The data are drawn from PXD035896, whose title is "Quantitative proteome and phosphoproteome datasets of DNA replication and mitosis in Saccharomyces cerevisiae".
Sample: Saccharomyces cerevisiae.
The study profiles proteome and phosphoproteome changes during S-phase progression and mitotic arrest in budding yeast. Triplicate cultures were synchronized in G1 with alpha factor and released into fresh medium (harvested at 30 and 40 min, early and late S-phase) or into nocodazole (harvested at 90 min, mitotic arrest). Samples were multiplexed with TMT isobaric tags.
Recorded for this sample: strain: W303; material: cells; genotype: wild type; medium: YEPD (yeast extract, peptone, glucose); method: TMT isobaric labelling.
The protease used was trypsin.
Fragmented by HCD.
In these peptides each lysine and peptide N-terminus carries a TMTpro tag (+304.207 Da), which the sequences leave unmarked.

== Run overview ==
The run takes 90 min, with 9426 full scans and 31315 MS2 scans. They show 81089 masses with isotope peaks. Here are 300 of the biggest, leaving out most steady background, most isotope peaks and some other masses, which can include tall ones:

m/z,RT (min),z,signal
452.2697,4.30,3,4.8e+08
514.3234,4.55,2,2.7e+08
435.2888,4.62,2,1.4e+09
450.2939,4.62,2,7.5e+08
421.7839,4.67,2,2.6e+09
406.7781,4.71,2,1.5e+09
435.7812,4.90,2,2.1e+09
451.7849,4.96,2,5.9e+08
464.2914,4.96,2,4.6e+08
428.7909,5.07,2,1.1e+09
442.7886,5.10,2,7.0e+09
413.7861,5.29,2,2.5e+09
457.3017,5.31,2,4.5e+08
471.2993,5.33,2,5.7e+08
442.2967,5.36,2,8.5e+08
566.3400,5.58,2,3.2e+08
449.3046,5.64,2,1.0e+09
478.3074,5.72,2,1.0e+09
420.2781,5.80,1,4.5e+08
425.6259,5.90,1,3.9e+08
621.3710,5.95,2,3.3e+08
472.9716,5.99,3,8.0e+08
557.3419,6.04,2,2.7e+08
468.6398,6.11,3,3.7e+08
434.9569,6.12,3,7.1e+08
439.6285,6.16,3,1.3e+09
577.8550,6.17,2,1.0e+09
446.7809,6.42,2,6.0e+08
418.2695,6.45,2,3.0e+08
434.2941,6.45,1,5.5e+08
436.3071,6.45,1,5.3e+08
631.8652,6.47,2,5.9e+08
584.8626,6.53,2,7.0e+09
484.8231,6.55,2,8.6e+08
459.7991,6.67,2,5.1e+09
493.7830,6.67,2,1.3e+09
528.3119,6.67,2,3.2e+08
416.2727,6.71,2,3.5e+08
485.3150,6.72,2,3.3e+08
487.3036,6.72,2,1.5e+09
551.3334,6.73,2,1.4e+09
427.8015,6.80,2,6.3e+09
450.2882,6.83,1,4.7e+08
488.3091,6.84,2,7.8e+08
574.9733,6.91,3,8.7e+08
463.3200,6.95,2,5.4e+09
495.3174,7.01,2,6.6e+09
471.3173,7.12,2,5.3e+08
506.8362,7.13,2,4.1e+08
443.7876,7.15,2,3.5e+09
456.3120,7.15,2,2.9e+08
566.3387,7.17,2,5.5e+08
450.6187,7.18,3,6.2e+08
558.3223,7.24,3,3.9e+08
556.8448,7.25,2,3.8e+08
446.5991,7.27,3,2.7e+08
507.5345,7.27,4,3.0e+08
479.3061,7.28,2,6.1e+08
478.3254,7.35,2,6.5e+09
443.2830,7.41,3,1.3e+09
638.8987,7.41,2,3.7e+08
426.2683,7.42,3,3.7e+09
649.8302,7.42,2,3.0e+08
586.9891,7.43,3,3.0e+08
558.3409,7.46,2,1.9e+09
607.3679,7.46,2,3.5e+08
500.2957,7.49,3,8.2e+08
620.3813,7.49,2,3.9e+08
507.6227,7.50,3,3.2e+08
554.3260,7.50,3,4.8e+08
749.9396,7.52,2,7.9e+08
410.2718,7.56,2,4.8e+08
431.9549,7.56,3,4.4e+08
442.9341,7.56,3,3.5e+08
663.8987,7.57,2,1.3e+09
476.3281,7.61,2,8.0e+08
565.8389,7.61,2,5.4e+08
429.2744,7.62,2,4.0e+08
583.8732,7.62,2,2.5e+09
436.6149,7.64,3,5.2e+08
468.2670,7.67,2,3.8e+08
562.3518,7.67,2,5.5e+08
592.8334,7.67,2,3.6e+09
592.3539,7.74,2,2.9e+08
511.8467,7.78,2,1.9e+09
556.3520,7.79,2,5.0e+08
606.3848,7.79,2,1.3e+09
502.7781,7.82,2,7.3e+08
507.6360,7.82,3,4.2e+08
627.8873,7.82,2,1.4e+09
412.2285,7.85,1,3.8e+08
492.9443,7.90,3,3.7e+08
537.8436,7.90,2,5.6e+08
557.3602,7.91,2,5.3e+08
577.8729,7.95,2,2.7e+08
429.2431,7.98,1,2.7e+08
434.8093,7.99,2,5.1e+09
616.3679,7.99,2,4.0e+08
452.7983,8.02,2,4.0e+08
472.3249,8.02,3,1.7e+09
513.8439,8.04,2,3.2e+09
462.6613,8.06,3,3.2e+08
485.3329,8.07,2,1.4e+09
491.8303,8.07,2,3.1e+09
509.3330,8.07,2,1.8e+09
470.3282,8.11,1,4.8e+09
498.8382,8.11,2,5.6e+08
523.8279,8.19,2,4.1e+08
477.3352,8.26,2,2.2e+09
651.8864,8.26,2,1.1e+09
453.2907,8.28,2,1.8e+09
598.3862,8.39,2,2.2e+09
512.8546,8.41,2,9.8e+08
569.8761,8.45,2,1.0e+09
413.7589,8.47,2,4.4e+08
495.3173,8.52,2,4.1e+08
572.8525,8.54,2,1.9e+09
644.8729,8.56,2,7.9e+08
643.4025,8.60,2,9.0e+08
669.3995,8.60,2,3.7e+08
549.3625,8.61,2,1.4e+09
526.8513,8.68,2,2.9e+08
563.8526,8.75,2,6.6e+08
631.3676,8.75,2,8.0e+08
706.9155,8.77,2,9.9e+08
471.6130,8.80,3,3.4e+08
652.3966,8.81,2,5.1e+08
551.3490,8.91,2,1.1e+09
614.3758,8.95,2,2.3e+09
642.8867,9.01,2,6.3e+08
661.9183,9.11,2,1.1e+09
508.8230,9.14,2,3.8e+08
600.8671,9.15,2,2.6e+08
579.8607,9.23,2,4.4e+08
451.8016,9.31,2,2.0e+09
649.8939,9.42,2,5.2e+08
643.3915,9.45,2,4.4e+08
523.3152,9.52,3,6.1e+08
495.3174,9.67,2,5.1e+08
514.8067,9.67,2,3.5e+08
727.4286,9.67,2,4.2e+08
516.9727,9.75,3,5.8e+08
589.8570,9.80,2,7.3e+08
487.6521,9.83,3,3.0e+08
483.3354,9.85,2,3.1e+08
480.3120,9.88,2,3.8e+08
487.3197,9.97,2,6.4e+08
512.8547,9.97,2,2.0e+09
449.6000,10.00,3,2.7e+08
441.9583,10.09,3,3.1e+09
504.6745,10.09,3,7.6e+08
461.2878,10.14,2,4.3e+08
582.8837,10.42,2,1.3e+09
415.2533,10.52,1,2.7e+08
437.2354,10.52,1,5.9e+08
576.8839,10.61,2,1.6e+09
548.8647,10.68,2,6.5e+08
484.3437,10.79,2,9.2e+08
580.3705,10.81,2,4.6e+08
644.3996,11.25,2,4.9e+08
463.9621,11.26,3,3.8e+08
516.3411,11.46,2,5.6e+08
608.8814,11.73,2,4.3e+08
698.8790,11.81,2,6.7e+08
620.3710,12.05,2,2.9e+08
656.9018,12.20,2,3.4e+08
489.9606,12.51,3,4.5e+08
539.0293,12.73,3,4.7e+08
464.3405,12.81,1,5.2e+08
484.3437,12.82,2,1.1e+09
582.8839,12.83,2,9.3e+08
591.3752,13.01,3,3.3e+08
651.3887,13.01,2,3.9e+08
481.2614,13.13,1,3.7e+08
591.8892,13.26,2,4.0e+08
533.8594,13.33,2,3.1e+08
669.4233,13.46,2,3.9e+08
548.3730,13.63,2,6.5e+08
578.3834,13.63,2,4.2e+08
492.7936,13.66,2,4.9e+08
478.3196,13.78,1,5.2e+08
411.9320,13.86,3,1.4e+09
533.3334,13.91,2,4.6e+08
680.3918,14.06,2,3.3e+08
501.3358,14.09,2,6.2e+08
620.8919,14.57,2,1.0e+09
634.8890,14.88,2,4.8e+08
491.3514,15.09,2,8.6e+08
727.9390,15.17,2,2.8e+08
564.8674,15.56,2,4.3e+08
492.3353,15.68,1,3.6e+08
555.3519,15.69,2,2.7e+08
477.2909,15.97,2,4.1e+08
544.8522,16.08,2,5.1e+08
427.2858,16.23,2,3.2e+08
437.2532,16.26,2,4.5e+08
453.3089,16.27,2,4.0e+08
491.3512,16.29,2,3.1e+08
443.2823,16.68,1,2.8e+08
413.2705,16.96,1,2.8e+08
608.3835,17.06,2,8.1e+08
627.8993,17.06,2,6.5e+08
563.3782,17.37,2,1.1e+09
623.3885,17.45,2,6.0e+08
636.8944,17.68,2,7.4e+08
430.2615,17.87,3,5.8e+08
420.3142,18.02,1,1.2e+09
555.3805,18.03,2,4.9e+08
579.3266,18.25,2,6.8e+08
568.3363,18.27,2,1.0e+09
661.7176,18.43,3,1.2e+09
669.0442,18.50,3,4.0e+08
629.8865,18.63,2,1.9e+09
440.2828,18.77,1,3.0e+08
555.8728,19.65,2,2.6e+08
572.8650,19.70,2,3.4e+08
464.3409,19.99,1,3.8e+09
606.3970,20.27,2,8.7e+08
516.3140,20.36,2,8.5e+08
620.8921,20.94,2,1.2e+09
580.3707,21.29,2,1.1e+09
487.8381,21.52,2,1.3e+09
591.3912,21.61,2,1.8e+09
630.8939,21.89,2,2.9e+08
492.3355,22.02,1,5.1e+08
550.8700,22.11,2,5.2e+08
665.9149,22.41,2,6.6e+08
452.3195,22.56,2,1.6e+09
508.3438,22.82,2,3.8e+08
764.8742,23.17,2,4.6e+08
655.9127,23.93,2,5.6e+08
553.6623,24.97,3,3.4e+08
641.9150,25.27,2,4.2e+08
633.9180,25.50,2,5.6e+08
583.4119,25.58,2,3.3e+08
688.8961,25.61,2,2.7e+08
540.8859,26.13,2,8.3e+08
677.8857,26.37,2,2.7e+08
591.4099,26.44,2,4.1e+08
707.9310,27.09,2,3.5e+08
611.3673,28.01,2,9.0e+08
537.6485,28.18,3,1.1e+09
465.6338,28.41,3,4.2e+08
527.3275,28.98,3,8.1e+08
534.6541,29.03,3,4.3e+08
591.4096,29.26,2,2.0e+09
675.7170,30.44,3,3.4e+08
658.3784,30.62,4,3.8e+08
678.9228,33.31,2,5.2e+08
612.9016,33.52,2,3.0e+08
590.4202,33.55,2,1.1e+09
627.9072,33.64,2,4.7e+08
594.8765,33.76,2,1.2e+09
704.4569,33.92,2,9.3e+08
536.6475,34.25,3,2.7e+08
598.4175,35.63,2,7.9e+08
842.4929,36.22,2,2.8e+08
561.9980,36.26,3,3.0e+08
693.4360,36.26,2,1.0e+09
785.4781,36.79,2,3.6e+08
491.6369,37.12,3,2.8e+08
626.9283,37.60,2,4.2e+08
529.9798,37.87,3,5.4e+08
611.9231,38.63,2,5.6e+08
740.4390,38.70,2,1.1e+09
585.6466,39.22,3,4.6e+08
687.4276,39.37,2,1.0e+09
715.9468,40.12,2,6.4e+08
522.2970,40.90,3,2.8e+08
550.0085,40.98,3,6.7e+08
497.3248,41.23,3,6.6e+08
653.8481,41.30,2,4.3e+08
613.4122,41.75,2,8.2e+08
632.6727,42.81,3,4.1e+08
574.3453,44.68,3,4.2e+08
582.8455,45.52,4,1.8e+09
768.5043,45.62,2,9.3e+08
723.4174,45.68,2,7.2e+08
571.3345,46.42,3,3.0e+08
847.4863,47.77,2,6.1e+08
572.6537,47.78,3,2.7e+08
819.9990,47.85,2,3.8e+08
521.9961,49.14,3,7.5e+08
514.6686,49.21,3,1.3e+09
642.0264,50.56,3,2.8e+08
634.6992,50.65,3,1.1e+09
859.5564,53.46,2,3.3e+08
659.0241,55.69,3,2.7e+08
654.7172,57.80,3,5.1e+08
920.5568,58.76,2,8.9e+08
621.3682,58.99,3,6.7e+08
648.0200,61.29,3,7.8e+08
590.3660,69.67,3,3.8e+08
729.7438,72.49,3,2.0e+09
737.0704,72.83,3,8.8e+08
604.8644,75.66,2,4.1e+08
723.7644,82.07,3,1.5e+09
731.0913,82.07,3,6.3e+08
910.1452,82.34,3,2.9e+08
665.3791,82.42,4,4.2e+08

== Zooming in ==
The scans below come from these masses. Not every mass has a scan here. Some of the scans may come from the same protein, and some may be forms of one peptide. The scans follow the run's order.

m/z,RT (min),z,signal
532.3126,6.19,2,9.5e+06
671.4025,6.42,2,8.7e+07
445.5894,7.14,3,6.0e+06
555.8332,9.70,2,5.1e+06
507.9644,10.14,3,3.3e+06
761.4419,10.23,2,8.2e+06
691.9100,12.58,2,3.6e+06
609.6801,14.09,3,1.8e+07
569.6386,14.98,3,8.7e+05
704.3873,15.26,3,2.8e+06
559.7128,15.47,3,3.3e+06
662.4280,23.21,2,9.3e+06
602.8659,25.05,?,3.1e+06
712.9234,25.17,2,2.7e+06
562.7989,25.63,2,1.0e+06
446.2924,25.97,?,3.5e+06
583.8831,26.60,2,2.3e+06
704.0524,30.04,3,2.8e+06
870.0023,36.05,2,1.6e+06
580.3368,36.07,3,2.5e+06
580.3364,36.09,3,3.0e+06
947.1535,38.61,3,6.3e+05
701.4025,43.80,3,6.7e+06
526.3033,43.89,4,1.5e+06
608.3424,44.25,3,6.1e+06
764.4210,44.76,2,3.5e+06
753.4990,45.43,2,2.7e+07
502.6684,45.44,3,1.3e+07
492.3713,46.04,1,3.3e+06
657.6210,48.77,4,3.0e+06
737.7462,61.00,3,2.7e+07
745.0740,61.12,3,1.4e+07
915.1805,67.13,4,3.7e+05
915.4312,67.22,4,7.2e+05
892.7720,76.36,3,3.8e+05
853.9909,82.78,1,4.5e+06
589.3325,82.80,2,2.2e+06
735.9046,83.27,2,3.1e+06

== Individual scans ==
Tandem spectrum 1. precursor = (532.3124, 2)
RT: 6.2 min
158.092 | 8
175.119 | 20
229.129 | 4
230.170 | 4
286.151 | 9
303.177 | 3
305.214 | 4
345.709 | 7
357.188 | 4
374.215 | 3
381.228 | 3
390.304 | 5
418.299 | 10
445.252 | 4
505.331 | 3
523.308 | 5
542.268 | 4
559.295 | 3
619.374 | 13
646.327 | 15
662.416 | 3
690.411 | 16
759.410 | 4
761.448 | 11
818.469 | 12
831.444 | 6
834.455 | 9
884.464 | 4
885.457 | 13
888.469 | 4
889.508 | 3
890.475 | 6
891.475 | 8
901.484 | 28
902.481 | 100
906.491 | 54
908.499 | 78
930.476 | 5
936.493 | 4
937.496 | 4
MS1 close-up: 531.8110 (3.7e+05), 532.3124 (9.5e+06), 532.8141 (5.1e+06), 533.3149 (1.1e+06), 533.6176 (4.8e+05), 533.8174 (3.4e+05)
Annotated peaks: 175.119 = y1 +R | 303.177 = y3 +GA | 374.215 = y4 +A | 445.252 = y5 +A | 559.295 = y6 +N | 646.327 = y7 +S | 418.299 = b1 +I | 505.331 = b2 +S | 619.374 = b3 +N | 690.411 = b4 +A | 761.448 = b5 +A | 818.469 = b6 +G | 889.508 = b7 +A | 158.092 = y1-NH3 | 229.129 = y2-NH3 | 286.151 = y3-NH3 | 357.188 = y4-NH3 | 542.268 = y6-NH3 | 390.304 = a1 | 662.416 = a4 | 523.308 = p-H2O 2+ | 305.214 = intact tag
Possible sequences: {"ISNAAGAR": "99%"}
Protein: Actin-binding protein (ABP1, P15891)

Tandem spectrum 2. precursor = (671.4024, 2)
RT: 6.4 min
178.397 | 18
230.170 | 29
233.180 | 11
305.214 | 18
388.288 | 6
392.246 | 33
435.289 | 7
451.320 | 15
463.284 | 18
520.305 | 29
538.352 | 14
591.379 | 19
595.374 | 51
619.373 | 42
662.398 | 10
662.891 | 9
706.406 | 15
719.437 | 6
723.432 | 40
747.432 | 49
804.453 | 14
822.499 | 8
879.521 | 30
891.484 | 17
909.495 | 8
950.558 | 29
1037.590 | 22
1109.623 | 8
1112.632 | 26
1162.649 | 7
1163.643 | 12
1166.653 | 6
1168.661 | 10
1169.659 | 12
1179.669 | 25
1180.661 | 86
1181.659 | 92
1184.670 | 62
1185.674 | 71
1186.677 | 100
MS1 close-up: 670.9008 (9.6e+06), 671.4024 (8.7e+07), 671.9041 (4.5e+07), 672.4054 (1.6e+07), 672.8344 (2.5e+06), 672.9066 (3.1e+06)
Annotated peaks: 451.320 = y1 +K | 538.352 = y2 +S | 595.374 = y3 +G | 723.432 = y4 +Q | 822.499 = y5 +V | 879.521 = y6 +G | 950.558 = y7 +A | 392.246 = b1 +S | 463.284 = b2 +A | 520.305 = b3 +G | 619.373 = b4 +V | 747.432 = b5 +Q | 804.453 = b6 +G | 891.484 = b7 +S | 706.406 = y4-NH3 | 435.289 = a2 | 591.379 = a4 | 719.437 = a5 | 662.398 = p-H2O 2+ | 662.891 = p-NH3 2+ | 305.214 = intact tag
Possible sequences: {"SAGVQGSK": "99%"}
Protein: Large ribosomal subunit protein eL24B (RPL24B, P24000)

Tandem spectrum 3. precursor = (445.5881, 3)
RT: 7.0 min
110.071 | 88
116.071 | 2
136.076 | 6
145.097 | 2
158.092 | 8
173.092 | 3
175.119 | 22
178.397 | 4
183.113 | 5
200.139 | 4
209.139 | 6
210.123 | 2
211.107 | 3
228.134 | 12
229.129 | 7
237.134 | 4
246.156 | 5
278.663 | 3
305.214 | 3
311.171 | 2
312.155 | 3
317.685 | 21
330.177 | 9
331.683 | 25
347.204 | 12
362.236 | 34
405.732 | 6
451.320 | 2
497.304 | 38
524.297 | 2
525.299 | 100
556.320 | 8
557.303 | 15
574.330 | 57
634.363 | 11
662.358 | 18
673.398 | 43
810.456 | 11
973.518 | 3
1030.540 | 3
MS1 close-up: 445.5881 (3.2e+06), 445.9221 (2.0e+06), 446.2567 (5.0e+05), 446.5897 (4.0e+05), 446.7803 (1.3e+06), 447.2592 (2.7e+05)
Annotated peaks: 175.119 = y1 +R | 246.156 = y2 +A | 347.204 = y3 +T | 574.330 = y5 +QV | 673.398 = y6 +V | 810.456 = y7 +H | 405.732 = y7 2+ | 973.518 = y8 +Y | 362.236 = b1 +G | 525.299 = b2 +Y | 662.358 = b3 +H | 331.683 = b3 2+ | 158.092 = y1-NH3 | 229.129 = y2-NH3 | 330.177 = y3-NH3 | 556.320 = y5-H2O | 557.303 = y5-NH3 | 278.663 = y5-H2O 2+ | 497.304 = a2 | 634.363 = a3 | 145.097 = internal TA-CO | 173.092 = internal TA | 200.139 = internal VQ-CO | 209.139 = internal HV-CO | 228.134 = internal VQ | 237.134 = internal HV | 110.071 = immonium H | 136.076 = immonium Y | 305.214 = intact tag
Possible sequences: {"GYHVQVTAR": "99%"}
Protein: Actin-binding protein (ABP1, P15891)

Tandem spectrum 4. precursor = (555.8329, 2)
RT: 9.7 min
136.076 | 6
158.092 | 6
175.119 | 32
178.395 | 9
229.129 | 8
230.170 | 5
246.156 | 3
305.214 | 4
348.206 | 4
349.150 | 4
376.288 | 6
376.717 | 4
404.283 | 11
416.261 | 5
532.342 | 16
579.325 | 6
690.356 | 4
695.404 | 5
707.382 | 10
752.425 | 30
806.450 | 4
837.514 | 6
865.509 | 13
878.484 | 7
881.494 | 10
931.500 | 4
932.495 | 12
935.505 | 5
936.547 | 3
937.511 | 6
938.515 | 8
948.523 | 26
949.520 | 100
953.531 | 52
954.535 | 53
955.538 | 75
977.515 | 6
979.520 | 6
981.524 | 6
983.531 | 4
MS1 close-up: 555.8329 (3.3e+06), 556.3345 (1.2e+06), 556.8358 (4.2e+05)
Annotated peaks: 175.119 = y1 +R | 246.156 = y2 +A | 416.261 = y4 +GL | 579.325 = y5 +Y | 707.382 = y6 +Q | 404.283 = b1 +V | 532.342 = b2 +Q | 695.404 = b3 +Y | 752.425 = b4 +G | 865.509 = b5 +L | 936.547 = b6 +A | 158.092 = y1-NH3 | 229.129 = y2-NH3 | 690.356 = y6-NH3 | 376.288 = a1 | 837.514 = a5 | 349.150 = internal QYG | 136.076 = immonium Y | 305.214 = intact tag
Possible sequences: {"VQYGLAR": "99%"}
Protein: Actin-binding protein (ABP1, P15891)

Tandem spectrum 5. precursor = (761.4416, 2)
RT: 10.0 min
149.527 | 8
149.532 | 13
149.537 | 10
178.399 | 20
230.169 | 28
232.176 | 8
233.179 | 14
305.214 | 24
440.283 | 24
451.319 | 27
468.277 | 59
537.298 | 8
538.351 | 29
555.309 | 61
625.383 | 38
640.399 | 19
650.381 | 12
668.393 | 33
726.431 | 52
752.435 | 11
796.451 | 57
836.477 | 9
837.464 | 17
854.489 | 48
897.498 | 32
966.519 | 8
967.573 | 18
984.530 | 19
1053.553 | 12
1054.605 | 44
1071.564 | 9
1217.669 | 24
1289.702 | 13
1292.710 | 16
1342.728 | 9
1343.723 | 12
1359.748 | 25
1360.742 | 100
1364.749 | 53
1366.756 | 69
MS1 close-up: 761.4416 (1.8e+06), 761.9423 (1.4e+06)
Annotated peaks: 451.319 = y1 +K | 538.351 = y2 +S | 625.383 = y3 +S | 726.431 = y4 +T | 854.489 = y5 +Q | 967.573 = y6 +I | 1054.605 = y7 +S | 468.277 = b1 +Y | 555.309 = b2 +S | 668.393 = b3 +I | 796.451 = b4 +Q | 897.498 = b5 +T | 984.530 = b6 +S | 1071.564 = b7 +S | 836.477 = y5-H2O | 837.464 = y5-NH3 | 537.298 = b2-H2O | 650.381 = b3-H2O | 966.519 = b6-H2O | 1053.553 = b7-H2O | 440.283 = a1 | 640.399 = a3 | 752.435 = p-H2O 2+ | 305.214 = intact tag
Possible sequences: {"YSIQTSSK": "99%"}
Protein: Actin-binding protein (ABP1, P15891)

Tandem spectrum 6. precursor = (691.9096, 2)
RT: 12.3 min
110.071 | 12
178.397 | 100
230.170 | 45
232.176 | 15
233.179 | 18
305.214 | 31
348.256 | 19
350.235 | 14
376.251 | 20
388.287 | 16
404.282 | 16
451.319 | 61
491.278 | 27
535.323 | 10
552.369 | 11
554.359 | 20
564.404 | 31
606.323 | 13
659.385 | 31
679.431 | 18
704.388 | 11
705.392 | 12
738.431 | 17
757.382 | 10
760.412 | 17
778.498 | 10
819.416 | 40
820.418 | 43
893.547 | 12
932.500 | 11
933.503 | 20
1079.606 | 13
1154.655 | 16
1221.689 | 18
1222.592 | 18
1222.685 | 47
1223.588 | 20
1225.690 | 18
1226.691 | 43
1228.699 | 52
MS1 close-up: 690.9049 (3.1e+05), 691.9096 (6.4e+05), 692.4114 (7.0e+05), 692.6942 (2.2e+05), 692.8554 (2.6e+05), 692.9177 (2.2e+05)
Annotated peaks: 451.319 = y1 +K | 564.404 = y2 +I | 679.431 = y3 +D | 778.498 = y4 +V | 376.251 = b1 +A | 491.278 = b2 +D | 704.388 = b4 +NV | 819.416 = b5 +D | 932.500 = b6 +I | 348.256 = a1 | 305.214 = intact tag
Possible sequences: {"ADNVDIK": "95%"}
Protein: Cell wall assembly regulator SMI1 (SMI1, P32566)

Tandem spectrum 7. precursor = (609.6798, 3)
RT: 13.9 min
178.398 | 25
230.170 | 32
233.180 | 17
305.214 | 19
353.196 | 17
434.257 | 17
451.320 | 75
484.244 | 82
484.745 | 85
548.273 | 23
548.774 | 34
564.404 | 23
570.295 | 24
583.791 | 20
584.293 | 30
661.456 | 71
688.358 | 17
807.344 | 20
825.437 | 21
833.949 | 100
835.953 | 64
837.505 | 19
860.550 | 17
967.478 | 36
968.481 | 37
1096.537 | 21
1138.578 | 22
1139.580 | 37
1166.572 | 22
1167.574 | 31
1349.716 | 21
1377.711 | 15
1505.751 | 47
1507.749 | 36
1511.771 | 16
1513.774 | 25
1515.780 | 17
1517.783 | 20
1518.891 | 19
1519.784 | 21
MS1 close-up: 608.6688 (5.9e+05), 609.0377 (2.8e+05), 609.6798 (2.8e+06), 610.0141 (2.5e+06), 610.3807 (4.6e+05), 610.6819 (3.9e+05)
Annotated peaks: 451.320 = y1 +K | 564.404 = y2 +L | 661.456 = y3 +P | 860.550 = y5 +QA | 434.257 = b1 +E | 353.196 = b3 2+ +RD | 967.478 = b5 +FD | 484.244 = b5 2+ | 548.273 = b6 2+ +Q | 1166.572 = b7 +A | 583.791 = b7 2+ | 688.358 = b3-NH3 | 1138.578 = a7 | 305.214 = intact tag | 484.745 = b5 2+ iso1 | 968.481 = b5 iso1 | 1167.574 = b7 iso1
Possible sequences: {"ERDFDQAPLK": "99%"}
Protein: Actin-binding protein (ABP1, P15891)

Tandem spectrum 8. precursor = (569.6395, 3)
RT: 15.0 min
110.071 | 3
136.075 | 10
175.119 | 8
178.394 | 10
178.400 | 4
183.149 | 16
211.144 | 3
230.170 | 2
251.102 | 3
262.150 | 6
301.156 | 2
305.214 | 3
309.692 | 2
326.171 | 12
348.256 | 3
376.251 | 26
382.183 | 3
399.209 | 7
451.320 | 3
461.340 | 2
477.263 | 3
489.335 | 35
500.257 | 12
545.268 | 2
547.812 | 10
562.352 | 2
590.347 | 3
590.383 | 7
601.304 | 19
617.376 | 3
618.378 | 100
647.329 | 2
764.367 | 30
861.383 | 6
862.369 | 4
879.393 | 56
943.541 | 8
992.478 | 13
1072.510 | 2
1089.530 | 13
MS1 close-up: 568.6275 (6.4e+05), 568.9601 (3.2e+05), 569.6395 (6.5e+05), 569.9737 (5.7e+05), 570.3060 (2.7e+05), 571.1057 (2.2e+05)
Annotated peaks: 175.119 = y1 +R | 262.150 = y2 +S | 399.209 = y3 +H | 500.257 = y4 +T | 601.304 = y5 +T | 301.156 = y5 2+ | 764.367 = y6 +Y | 879.393 = y7 +D | 992.478 = y8 +I | 1089.530 = y9 +P | 545.268 = y9 2+ | 376.251 = b1 +A | 489.335 = b2 +L | 618.378 = b3 +E | 943.541 = b6 +PID | 382.183 = y3-NH3 | 861.383 = y7-H2O | 862.369 = y7-NH3 | 1072.510 = y9-NH3 | 348.256 = a1 | 461.340 = a2 | 590.383 = a3 | 183.149 = internal PI-CO | 211.144 = internal PI | 326.171 = internal PID | 110.071 = immonium H | 136.075 = immonium Y | 305.214 = intact tag
Possible sequences: {"ALEPIDYTTHSR": "99%"}
Protein: Actin-binding protein (ABP1, P15891)

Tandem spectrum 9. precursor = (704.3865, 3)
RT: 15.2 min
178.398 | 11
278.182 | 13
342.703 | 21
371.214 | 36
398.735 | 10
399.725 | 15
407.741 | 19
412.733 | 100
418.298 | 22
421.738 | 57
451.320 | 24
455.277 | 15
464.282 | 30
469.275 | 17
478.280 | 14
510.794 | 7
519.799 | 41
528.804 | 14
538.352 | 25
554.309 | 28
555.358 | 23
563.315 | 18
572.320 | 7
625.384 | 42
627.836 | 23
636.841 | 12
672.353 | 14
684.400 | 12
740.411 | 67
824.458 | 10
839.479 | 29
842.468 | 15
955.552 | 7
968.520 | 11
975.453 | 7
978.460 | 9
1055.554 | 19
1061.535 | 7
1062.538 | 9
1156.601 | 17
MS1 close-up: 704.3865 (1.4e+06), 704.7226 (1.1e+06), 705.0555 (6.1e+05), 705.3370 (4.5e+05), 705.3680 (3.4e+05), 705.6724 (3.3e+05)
Annotated peaks: 451.320 = y1 +K | 538.352 = y2 +S | 625.384 = y3 +S | 740.411 = y4 +D | 839.479 = y5 +V | 968.520 = y6 +E | 1055.554 = y7 +S | 1156.601 = y8 +T | 418.298 = b1 +L | 555.358 = b2 +H | 278.182 = b2 2+ | 684.400 = b3 +E | 342.703 = b3 2+ | 371.214 = b4 2+ +G | 842.468 = b5 +T | 421.738 = b5 2+ | 955.552 = b6 +I | 478.280 = b6 2+ | 528.804 = b7 2+ +T | 572.320 = b8 2+ +S | 636.841 = b9 2+ +E | 824.458 = b5-H2O | 412.733 = b5-H2O 2+ | 469.275 = b6-H2O 2+ | 519.799 = b7-H2O 2+ | 563.315 = b8-H2O 2+ | 627.836 = b9-H2O 2+
Possible sequences: {"LHEGTITSEVDSSK": "99%"}
Protein: Altered inheritance of mitochondria protein 3 (AIM3, P38266)

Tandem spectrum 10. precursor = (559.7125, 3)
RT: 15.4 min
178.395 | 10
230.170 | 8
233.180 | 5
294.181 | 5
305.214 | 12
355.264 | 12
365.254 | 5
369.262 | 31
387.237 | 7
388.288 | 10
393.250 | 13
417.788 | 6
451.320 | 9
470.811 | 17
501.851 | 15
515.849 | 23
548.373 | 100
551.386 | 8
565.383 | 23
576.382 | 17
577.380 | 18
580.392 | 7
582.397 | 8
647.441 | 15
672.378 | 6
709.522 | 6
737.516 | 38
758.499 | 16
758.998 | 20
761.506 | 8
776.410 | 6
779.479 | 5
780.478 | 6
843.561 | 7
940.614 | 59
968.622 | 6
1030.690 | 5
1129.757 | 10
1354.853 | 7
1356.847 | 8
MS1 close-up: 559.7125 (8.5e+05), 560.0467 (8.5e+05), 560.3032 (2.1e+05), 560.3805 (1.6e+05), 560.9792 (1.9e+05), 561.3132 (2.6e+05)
Annotated peaks: 451.320 = y1 +K | 548.373 = y2 +P | 647.441 = y3 +V | 843.561 = y5 +PV | 940.614 = y6 +P | 470.811 = y6 2+ | 737.516 = b1 +K | 369.262 = b1 2+ | 417.788 = b2 2+ +P | 1030.690 = b4 +PV | 515.849 = b4 2+ | 1129.757 = b5 +V | 565.383 = b5 2+ | 709.522 = a1 | 294.181 = internal PPV | 393.250 = internal PPVV | 305.214 = intact tag
Possible sequences: {"KPPVVPK": "99%"}
Protein: Altered inheritance of mitochondria protein 3 (AIM3, P38266)

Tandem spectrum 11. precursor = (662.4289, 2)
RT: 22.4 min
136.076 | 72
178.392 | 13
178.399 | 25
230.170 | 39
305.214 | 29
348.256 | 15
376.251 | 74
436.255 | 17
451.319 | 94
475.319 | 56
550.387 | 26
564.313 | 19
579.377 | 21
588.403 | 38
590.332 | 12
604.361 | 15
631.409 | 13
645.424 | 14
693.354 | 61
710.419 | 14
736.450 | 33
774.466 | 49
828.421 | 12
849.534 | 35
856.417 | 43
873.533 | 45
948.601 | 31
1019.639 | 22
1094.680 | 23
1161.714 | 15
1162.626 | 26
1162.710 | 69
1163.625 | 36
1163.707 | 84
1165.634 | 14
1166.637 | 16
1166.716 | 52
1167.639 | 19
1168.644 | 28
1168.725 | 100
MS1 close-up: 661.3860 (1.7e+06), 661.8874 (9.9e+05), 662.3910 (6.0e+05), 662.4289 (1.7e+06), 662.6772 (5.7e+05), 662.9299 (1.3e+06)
Annotated peaks: 451.319 = y1 +K | 948.601 = y6 | 376.251 = b1 +A | 631.409 = b4 +IAA | 873.533 = b6 +IE | 348.256 = a1 | 305.214 = intact tag
Possible sequences: {"AIAAIEK": "60%"}
Protein: Large ribosomal subunit protein uL15m (MRPL10, P36520), if the peptide is right

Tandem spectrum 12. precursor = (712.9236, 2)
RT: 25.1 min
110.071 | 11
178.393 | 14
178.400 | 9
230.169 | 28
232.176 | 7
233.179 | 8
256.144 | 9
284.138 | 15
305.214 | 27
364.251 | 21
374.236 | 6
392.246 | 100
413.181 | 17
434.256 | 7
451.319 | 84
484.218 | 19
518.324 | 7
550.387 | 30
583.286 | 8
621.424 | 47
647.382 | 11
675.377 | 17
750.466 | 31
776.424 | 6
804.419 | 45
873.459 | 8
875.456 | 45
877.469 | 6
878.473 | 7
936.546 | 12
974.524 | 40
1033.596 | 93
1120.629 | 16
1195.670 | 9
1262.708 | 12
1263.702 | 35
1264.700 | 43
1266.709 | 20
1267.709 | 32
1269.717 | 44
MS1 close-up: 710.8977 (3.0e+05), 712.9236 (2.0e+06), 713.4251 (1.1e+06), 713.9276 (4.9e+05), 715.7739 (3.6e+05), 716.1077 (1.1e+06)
Annotated peaks: 451.319 = y1 +K | 550.387 = y2 +V | 621.424 = y3 +A | 750.466 = y4 +E | 936.546 = y5 +W | 1033.596 = y6 +P | 392.246 = b1 +S | 675.377 = b3 +PW | 804.419 = b4 +E | 875.456 = b5 +A | 974.524 = b6 +V | 364.251 = a1 | 647.382 = a3 | 776.424 = a4 | 256.144 = internal PW-CO | 284.138 = internal PW | 413.181 = internal PWE | 484.218 = internal PWEA | 583.286 = internal PWEAV | 305.214 = intact tag
Possible sequences: {"SPWEAVK": "99%"}
Protein: Histidine--tRNA ligase, mitochondrial (HTS1, P07263)

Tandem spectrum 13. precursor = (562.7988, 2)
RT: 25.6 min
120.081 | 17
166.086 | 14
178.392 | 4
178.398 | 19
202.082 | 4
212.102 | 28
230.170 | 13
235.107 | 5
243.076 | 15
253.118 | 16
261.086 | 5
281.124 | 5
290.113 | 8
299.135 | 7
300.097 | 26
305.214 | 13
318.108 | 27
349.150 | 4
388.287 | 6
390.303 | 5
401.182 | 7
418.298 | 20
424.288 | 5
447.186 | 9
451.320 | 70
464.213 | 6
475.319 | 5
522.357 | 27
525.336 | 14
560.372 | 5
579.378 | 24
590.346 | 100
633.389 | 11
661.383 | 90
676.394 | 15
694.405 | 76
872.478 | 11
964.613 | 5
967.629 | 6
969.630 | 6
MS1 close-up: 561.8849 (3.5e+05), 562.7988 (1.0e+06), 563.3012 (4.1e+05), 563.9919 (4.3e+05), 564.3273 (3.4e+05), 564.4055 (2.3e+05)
Annotated peaks: 166.086 = y1 +F | 253.118 = y2 +S | 464.213 = y4 +PN | 418.298 = b1 +L | 475.319 = b2 +G | 590.346 = b3 +D | 661.383 = b4 +A | 872.478 = b6 +PN | 235.107 = y2-H2O | 349.150 = y3-H2O | 447.186 = y4-NH3 | 390.303 = a1 | 633.389 = a4 | 281.124 = internal PNS-H2O | 299.135 = internal PNS | 120.081 = immonium F | 305.214 = intact tag
Possible sequences: {"LGDAPNSF": "99%"}
Protein: Altered inheritance of mitochondria protein 3 (AIM3, P38266)

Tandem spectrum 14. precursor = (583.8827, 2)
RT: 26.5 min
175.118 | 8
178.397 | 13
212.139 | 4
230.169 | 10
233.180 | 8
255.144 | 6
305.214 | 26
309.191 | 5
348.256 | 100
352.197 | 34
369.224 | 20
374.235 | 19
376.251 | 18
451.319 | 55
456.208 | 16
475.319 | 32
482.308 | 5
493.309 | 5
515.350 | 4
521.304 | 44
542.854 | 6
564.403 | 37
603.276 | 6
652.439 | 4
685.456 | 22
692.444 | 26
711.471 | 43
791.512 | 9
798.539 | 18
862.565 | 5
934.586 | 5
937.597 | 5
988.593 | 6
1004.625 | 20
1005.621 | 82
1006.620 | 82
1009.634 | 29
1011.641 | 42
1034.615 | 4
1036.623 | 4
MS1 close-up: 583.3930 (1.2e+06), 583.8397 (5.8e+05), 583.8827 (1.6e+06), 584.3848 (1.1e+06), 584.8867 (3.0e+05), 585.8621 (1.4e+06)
Annotated peaks: 175.118 = y1 +R | 369.224 = y3 +PP | 482.308 = y4 +L | 692.444 = y6 +PI | 791.512 = y7 +V | 376.251 = b1 +A | 475.319 = b2 +V | 685.456 = b4 +PI | 798.539 = b5 +L | 255.144 = y2-NH3 | 352.197 = y3-NH3 | 348.256 = a1 | 305.214 = intact tag
Possible sequences: {"AVPILPPR": "98%"}
Protein: Altered inheritance of mitochondria protein 3 (AIM3, P38266)

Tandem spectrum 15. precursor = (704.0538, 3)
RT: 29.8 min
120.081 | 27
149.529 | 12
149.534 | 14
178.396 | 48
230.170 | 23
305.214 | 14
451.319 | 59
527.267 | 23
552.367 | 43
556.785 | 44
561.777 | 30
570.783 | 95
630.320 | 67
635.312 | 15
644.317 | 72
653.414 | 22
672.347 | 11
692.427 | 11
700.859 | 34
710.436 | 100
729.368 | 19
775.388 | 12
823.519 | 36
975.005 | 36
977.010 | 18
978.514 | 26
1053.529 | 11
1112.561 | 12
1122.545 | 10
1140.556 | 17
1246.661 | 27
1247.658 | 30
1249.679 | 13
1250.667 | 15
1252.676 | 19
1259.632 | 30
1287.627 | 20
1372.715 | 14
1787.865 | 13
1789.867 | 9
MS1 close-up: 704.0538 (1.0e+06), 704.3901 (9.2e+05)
Annotated peaks: 451.319 = y1 +K | 552.367 = y2 +T | 653.414 = y3 +T | 710.436 = y4 +G | 823.519 = y5 +L | 1053.529 = b6 | 527.267 = b6 2+ | 1140.556 = b7 +S | 570.783 = b7 2+ | 1287.627 = b8 +F | 644.317 = b8 2+ | 700.859 = b9 2+ +L | 729.368 = b10 2+ +G | 692.427 = y4-H2O | 775.388 = b4-NH3 | 1122.545 = b7-H2O | 561.777 = b7-H2O 2+ | 635.312 = b8-H2O 2+ | 1112.561 = a7 | 1259.632 = a8 | 120.081 = immonium F | 305.214 = intact tag
Possible sequences: {"RDSEFNSFLGTTK": "99%"}
Protein: Actin-binding protein (ABP1, P15891)

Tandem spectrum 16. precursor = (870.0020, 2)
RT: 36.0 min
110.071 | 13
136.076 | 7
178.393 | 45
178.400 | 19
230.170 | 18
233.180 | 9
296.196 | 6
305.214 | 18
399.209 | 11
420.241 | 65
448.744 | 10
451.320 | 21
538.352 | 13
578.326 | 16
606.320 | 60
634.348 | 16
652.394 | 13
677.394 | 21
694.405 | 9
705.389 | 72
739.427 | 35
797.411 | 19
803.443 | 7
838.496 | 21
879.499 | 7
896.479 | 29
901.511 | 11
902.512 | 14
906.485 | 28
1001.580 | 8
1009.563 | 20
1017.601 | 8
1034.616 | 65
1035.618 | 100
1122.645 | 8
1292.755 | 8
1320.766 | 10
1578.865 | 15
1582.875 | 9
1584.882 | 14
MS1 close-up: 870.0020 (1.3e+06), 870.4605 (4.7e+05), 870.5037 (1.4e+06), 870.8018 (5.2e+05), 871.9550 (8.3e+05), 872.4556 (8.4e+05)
Annotated peaks: 451.320 = y1 +K | 538.352 = y2 +S | 652.394 = y3 +N | 739.427 = y4 +S | 838.496 = y5 +V | 1034.616 = y7 +PV | 420.241 = b1 +D | 606.320 = b2 +W | 705.389 = b3 +V | 901.511 = b5 +PV | 578.326 = a2 | 677.394 = a3 | 296.196 = internal VPV | 305.214 = intact tag
Possible sequences: {"DWVPVVSNSK": "99%"}
Protein: Large ribosomal subunit protein uL15m (MRPL10, P36520)

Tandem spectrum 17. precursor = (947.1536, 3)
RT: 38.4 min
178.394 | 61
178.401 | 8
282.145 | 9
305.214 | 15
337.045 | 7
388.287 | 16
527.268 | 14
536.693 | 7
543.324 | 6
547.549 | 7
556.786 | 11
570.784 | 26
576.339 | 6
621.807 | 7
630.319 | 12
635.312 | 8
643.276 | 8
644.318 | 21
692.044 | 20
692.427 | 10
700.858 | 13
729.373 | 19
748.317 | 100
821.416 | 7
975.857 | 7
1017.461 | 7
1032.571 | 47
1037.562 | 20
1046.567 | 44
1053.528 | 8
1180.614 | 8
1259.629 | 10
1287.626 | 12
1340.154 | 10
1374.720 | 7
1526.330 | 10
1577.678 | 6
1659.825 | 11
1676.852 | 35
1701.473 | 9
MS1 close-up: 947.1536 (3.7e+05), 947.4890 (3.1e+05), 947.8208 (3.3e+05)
Relative to scan 15, this peptide measures about 729.30 Da heavier. Shared peaks include that scan's b6, b6 2+, b7 2+, b8, b8 2+, b9 2+ and b10 2+. Shifted by that mass: scan 15's y1 to 1180.614 (y8 here).
Annotated peaks: 748.317 = y7 | 1180.614 = y8 +K | 576.339 = b2 +RD | 1053.528 = b6 | 527.268 = b6 2+ | 570.784 = b7 2+ +S | 1287.626 = b8 +F | 644.318 = b8 2+ | 700.858 = b9 2+ +L | 729.373 = b10 2+ +G | 1659.825 = b12 +TT | 1046.567 = b13 2+ +K | 635.312 = b8-H2O 2+ | 821.416 = b12-H2O 2+ | 1037.562 = b13-H2O 2+ | 1259.629 = a8 | 282.145 = internal PPS | 643.276 = internal PPSMTE | 692.427 = internal GTTK | 305.214 = intact tag
Possible sequences: {"RDSEFNSFLGTTKPPSMTES": "90%"}
Protein: Actin-binding protein (ABP1, P15891)

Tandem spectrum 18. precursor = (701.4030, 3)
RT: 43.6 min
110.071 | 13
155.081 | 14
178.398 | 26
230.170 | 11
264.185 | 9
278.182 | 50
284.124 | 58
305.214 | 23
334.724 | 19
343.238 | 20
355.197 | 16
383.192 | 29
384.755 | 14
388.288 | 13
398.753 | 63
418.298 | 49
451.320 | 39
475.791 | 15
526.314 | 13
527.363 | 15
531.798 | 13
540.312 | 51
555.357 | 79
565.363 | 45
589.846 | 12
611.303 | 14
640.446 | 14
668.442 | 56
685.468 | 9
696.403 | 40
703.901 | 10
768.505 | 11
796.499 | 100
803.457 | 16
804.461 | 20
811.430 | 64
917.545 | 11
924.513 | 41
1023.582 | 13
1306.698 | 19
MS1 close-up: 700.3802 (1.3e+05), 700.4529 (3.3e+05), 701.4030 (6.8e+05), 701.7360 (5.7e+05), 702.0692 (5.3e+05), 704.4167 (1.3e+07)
Annotated peaks: 451.320 = y1 +K | 565.363 = y2 +N | 696.403 = y3 +M | 811.430 = y4 +D | 924.513 = y5 +L | 1023.582 = y6 +V | 1306.698 = y9 +PGE | 418.298 = b1 +L | 555.357 = b2 +H | 278.182 = b2 2+ | 668.442 = b3 +L | 334.724 = b3 2+ | 796.499 = b4 +Q | 398.753 = b4 2+ | 475.791 = b6 2+ +PG | 540.312 = b7 2+ +E | 589.846 = b8 2+ +V | 703.901 = b10 2+ +LD | 531.798 = b7-NH3 2+ | 527.363 = a2 | 640.446 = a3 | 768.505 = a4 | 155.081 = internal PG | 284.124 = internal PGE | 383.192 = internal PGEV | 611.303 = internal PGEVLD | 110.071 = immonium H | 305.214 = intact tag
Possible sequences: {"LHLQPGEVLDMNK": "99%"}
Protein: Large ribosomal subunit protein uL15m (MRPL10, P36520)

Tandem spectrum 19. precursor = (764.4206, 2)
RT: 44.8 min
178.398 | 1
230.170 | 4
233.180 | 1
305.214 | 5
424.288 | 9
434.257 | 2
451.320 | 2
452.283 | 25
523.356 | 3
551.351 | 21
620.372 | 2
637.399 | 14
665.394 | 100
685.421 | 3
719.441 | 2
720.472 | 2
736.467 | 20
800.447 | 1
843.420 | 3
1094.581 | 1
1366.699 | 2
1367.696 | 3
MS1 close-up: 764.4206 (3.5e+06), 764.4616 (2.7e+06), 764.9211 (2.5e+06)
Annotated peaks: 451.320 = y1 +K | 685.421 = y3 +SF | 800.447 = y4 +D | 1094.581 = y6 +FF | 434.257 = b1 +E | 843.420 = b4 +FFD | 305.214 = intact tag
Possible sequences: {"EFFDSFK": "90%"}
Protein: Valine/tyrosine/tryptophan amino-acid permease 1 (TAT1, P38085)

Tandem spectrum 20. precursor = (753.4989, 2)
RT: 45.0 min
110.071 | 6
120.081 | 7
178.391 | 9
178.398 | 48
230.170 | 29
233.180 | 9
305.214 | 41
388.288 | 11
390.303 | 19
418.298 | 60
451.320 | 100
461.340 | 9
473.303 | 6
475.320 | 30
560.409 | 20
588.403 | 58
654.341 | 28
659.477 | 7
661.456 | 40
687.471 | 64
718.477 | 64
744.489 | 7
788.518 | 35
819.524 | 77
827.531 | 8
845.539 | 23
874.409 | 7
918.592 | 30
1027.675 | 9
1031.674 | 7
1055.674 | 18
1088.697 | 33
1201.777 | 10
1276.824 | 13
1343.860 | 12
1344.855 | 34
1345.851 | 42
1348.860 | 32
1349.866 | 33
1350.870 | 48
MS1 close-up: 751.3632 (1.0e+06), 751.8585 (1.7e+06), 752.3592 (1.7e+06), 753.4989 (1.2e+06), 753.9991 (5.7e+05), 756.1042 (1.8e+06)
Annotated peaks: 451.320 = y1 +K | 661.456 = y3 +PI | 718.477 = y4 +G | 819.524 = y5 +T | 918.592 = y6 +V | 1031.674 = y7 +L | 1088.697 = y8 +G | 418.298 = b1 +L | 475.320 = b2 +G | 588.403 = b3 +L | 687.471 = b4 +V | 788.518 = b5 +T | 845.539 = b6 +G | 1055.674 = b8 +PI | 827.531 = b6-H2O | 390.303 = a1 | 560.409 = a3 | 659.477 = a4 | 1027.675 = a8 | 744.489 = p-H2O 2+ | 305.214 = intact tag
Possible sequences: {"LGLVTGPIK": "99%"}
Protein: Large ribosomal subunit protein uL15m (MRPL10, P36520)

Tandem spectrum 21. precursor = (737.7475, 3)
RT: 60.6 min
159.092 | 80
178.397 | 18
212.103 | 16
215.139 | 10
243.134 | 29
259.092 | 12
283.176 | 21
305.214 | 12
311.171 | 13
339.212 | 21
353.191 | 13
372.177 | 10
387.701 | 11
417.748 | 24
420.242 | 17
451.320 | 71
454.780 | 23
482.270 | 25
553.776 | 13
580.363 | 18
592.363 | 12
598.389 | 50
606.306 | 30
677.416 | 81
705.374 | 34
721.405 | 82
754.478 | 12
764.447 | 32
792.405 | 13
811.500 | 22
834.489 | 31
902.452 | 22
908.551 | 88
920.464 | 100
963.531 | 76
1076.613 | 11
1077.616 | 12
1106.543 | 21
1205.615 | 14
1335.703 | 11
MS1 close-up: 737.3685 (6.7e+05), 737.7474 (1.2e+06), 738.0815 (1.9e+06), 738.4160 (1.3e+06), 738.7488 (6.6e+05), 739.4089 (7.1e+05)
Annotated peaks: 451.320 = y1 +K | 580.363 = y2 +E | 677.416 = y3 +P | 339.212 = y3 2+ | 764.447 = y4 +S | 592.363 = b3 +SSL | 721.405 = b4 +E | 834.489 = b5 +I | 963.531 = b6 +E | 1076.613 = b7 +L | 372.177 = internal EIE | 305.214 = intact tag | 1077.616 = b7 iso1
Possible sequences: {"SSLEIELEELSPEK": "99%"}
Protein: Large ribosomal subunit protein uL15m (MRPL10, P36520)

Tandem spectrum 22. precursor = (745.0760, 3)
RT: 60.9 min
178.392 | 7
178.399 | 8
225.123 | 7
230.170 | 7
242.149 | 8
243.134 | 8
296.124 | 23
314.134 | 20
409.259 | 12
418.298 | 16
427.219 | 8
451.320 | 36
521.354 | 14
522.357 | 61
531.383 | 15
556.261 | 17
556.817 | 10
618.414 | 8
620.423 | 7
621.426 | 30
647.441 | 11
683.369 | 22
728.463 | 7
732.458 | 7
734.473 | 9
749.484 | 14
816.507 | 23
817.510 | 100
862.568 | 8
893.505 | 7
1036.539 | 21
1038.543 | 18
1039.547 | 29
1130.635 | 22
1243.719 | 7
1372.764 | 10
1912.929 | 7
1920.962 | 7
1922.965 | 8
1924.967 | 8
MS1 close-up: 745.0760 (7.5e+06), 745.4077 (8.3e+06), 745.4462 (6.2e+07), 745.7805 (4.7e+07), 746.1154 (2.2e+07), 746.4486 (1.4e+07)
Annotated peaks: 451.320 = y1 +K
Possible sequences: {"SSLEIELEELSPEK plus a sodium ion in place of a proton (+21.982 Da), site not determined": "35%", "WDPLYSWVM(ox)SPVK as its M+1 isotope": "10%"}
Another sequence also explains some of the peaks.
Protein: Large ribosomal subunit protein uL15m (MRPL10, P36520), if the peptide is right

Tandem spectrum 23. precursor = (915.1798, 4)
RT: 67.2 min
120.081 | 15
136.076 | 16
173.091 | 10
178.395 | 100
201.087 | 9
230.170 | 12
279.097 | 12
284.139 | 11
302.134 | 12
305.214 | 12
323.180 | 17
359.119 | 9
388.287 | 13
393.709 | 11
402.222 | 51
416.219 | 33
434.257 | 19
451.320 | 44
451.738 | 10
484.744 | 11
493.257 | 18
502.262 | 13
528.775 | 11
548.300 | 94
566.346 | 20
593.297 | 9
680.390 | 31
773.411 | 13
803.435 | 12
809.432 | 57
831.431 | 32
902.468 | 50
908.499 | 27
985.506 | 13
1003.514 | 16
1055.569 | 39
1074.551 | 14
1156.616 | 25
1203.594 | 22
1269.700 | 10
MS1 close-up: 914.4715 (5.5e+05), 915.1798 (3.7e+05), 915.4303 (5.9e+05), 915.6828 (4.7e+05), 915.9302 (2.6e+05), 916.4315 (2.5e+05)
Annotated peaks: 451.320 = y1 +K | 566.346 = y2 +D | 680.390 = y3 +N | 809.432 = y4 +E | 908.499 = y5 +V | 1055.569 = y6 +F | 1156.616 = y7 +T | 1269.700 = y8 +L | 434.257 = b1 +E | 548.300 = b2 +N | 831.431 = b4 +PW | 902.468 = b5 +A | 1003.514 = b6 +T | 1074.551 = b7 +A | 1203.594 = b8 +E | 985.506 = b6-H2O | 803.435 = a4 | 173.091 = internal AT | 201.087 = internal AE | 279.097 = internal YD | 284.139 = internal PW | 302.134 = internal TAE | 359.119 = internal EDN | 120.081 = immonium F | 136.076 = immonium Y | 305.214 = intact tag
Possible sequences: {"ENPWATAEYDYDAAEDNELTFVENDK": "99%"}
Protein: Actin-binding protein (ABP1, P15891)

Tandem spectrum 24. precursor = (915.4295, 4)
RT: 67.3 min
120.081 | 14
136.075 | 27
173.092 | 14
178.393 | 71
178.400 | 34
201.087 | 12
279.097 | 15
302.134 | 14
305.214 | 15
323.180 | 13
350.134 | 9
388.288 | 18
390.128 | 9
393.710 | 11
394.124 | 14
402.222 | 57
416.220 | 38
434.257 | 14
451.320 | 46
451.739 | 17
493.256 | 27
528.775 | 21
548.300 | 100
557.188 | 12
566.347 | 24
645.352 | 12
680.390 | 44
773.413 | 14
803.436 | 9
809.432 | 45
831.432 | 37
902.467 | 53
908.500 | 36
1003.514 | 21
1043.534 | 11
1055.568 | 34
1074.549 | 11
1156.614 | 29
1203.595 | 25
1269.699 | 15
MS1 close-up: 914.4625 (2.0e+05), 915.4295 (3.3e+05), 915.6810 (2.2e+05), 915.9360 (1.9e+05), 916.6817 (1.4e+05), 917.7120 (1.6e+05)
Annotated peaks: 451.320 = y1 +K | 566.347 = y2 +D | 680.390 = y3 +N | 809.432 = y4 +E | 908.500 = y5 +V | 1055.568 = y6 +F | 1156.614 = y7 +T | 1269.699 = y8 +L | 434.257 = b1 +E | 548.300 = b2 +N | 645.352 = b3 +P | 831.432 = b4 +W | 902.467 = b5 +A | 1003.514 = b6 +T | 1074.549 = b7 +A | 1203.595 = b8 +E | 803.436 = a4 | 173.092 = internal AT | 201.087 = internal AE | 279.097 = internal YD | 302.134 = internal TAE | 350.134 = internal YDA | 394.124 = internal DYD | 557.188 = internal YDYD | 120.081 = immonium F | 136.075 = immonium Y | 305.214 = intact tag
Possible sequences: {"ENPWATAEYDYDAAEDNELTFVENDK as its M+1 isotope": "95%"}
Protein: Actin-binding protein (ABP1, P15891)

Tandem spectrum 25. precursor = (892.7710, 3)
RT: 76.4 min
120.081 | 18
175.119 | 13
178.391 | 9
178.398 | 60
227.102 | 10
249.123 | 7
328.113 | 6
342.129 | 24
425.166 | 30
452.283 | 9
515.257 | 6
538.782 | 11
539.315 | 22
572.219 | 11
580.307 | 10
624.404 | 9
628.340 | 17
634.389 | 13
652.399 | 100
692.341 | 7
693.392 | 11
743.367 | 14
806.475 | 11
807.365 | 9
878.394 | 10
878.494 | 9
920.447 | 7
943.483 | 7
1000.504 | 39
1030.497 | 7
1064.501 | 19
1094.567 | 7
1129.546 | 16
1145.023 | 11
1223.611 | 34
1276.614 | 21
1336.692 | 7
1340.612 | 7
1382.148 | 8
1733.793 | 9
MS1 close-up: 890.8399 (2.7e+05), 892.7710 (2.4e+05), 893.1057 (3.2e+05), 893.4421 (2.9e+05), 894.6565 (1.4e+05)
Annotated peaks: 175.119 = y1 +R | 692.341 = y5 | 807.365 = y6 +D | 920.447 = y7 +L | 1064.501 = y9 +GS | 1340.612 = y11 +FE | 452.283 = b1 +F | 539.315 = b2 +S | 652.399 = b3 +I | 878.494 = b5 +PE | 1094.567 = b7 +DT | 1223.611 = b8 +E | 1336.692 = b9 +I | 515.257 = y4-CH4SO | 628.340 = y5-CH4SO | 743.367 = y6-CH4SO | 943.483 = y8-CH4SO | 1000.504 = y9-CH4SO | 1129.546 = y10-CH4SO | 1276.614 = y11-CH4SO | 634.389 = b3-H2O | 624.404 = a3 | 227.102 = internal PE | 342.129 = internal PED | 572.219 = internal PEDTE | 120.081 = immonium F
Possible sequences: {"FSIPEDTEIFEGSLDLEQM(ox)R": "99%"}
Protein: Pre-mRNA-splicing factor PRP21 (PRP21, P32524)

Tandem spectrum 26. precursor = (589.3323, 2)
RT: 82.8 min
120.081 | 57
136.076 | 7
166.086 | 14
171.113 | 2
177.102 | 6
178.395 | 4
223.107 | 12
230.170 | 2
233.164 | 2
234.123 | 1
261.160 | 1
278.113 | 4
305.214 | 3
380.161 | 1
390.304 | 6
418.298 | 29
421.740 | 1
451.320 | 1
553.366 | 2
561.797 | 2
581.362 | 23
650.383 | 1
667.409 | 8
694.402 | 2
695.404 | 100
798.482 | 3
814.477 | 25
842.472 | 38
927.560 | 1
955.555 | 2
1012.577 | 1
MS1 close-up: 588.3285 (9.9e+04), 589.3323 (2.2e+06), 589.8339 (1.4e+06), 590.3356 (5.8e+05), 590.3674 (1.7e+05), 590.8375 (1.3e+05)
Annotated peaks: 166.086 = y1 +F | 223.107 = y2 +G | 418.298 = b1 +L | 581.362 = b2 +Y | 695.404 = b3 +N | 842.472 = b4 +F | 955.555 = b5 +L | 1012.577 = b6 +G | 390.304 = a1 | 553.366 = a2 | 667.409 = a3 | 814.477 = a4 | 927.560 = a5 | 171.113 = internal LG | 233.164 = internal FL-CO | 261.160 = internal FL | 278.113 = internal YN | 120.081 = immonium F | 136.076 = immonium Y | 305.214 = intact tag
Possible sequences: {"LYNFLGF": "99%"}
Protein: Phosphatidylglycerophosphatase GEP4, mitochondrial (GEP4, P38812)

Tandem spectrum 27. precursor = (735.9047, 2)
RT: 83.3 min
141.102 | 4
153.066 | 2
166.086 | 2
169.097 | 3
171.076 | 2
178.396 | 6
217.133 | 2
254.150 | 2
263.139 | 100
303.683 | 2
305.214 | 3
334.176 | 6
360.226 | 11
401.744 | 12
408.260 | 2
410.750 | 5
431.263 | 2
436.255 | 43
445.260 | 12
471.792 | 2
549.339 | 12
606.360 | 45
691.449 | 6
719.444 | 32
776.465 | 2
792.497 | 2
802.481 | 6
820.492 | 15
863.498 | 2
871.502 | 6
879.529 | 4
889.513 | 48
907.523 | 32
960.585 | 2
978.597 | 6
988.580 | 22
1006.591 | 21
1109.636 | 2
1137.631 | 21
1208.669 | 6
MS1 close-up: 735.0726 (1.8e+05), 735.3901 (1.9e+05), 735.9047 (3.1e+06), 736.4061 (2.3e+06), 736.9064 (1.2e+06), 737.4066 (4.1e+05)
Annotated peaks: 166.086 = y1 +F | 263.139 = y2 +P | 334.176 = y3 +A | 436.255 = b1 +M | 549.339 = b2 +L | 606.360 = b3 +G | 719.444 = b4 +L | 820.492 = b5 +T | 907.523 = b6 +S | 1006.591 = b7 +V | 1137.631 = b8 +M | 1208.669 = b9 +A | 802.481 = b5-H2O | 889.513 = b6-H2O | 988.580 = b7-H2O | 408.260 = a1 | 691.449 = a4 | 792.497 = a5 | 879.529 = a6 | 978.597 = a7 | 1109.636 = a8 | 141.102 = internal AP-CO | 169.097 = internal AP | 305.214 = intact tag
Possible sequences: {"MLGLTSVMAPF": "99%"}
Protein: Mannan endo-1,6-alpha-mannosidase DFG5 (DFG5, Q05031)

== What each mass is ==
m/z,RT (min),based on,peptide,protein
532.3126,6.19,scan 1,ISNAAGAR,ABP1
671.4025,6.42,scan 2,SAGVQGSK,RPL24B
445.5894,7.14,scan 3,GYHVQVTAR,ABP1
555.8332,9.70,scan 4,VQYGLAR,ABP1
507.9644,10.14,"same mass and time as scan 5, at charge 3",YSIQTSSK,ABP1
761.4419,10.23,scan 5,YSIQTSSK,ABP1
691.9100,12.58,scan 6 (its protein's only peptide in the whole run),ADNVDIK,SMI1 (rests on one peptide)
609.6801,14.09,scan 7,ERDFDQAPLK,ABP1
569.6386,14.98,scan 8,ALEPIDYTTHSR,ABP1
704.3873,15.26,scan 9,LHEGTITSEVDSSK,AIM3
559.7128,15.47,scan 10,KPPVVPK,AIM3
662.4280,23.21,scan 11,AIAAIEK (uncertain),"MRPL10, if the peptide is right"
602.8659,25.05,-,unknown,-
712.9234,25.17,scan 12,SPWEAVK,HTS1
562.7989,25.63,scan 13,LGDAPNSF,AIM3
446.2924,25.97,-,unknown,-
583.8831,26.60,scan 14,AVPILPPR,AIM3
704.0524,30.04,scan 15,RDSEFNSFLGTTK,ABP1
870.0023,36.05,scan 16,DWVPVVSNSK,MRPL10
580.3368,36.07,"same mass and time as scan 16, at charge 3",DWVPVVSNSK,MRPL10
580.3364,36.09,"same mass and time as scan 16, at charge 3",DWVPVVSNSK,MRPL10
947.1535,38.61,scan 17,RDSEFNSFLGTTKPPSMTES,ABP1
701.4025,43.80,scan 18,LHLQPGEVLDMNK,MRPL10
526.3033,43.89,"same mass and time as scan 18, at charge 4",LHLQPGEVLDMNK,MRPL10
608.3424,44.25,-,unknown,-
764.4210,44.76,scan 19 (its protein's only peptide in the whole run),EFFDSFK,TAT1 (rests on one peptide)
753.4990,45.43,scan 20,LGLVTGPIK,MRPL10
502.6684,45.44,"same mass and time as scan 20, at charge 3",LGLVTGPIK,MRPL10
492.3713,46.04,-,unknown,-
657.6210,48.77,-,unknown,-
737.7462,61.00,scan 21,SSLEIELEELSPEK,MRPL10
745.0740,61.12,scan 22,"SSLEIELEELSPEK, carrying a sodium ion in place of a proton (+21.982 Da) at an undetermined site (only a guess)","MRPL10, if the peptide is right"
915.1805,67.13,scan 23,ENPWATAEYDYDAAEDNELTFVENDK,ABP1
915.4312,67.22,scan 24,ENPWATAEYDYDAAEDNELTFVENDK as its M+1 isotope,ABP1
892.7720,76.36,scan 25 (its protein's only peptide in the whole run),FSIPEDTEIFEGSLDLEQM(ox)R,PRP21 (rests on one peptide)
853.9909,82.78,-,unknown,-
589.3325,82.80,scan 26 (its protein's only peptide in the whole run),LYNFLGF,GEP4 (rests on one peptide)
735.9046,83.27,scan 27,MLGLTSVMAPF,DFG5

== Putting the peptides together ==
- Scans 1, 3, 4, 5, 7, 8, 15, 17, 23 and 24: 9 peptides of Actin-binding protein (ABP1, P15891). These scans cover residues 2-13, 64-70, 113-121, 135-150, 210-219, 276-295 and 533-558 of its 592 residues.
- Scans 9, 10, 13 and 14: 4 peptides of Altered inheritance of mitochondria protein 3 (AIM3, P38266). These scans cover residues 544-551, 715-722, 739-752 and 889-895 of its 947 residues.
- Scans 16, 18, 20 and 21: 4 peptides of Large ribosomal subunit protein uL15m (MRPL10, P36520). These scans cover residues 147-159, 163-171 and 290-313 of its 322 residues. Scans 11 and 22 may belong here too.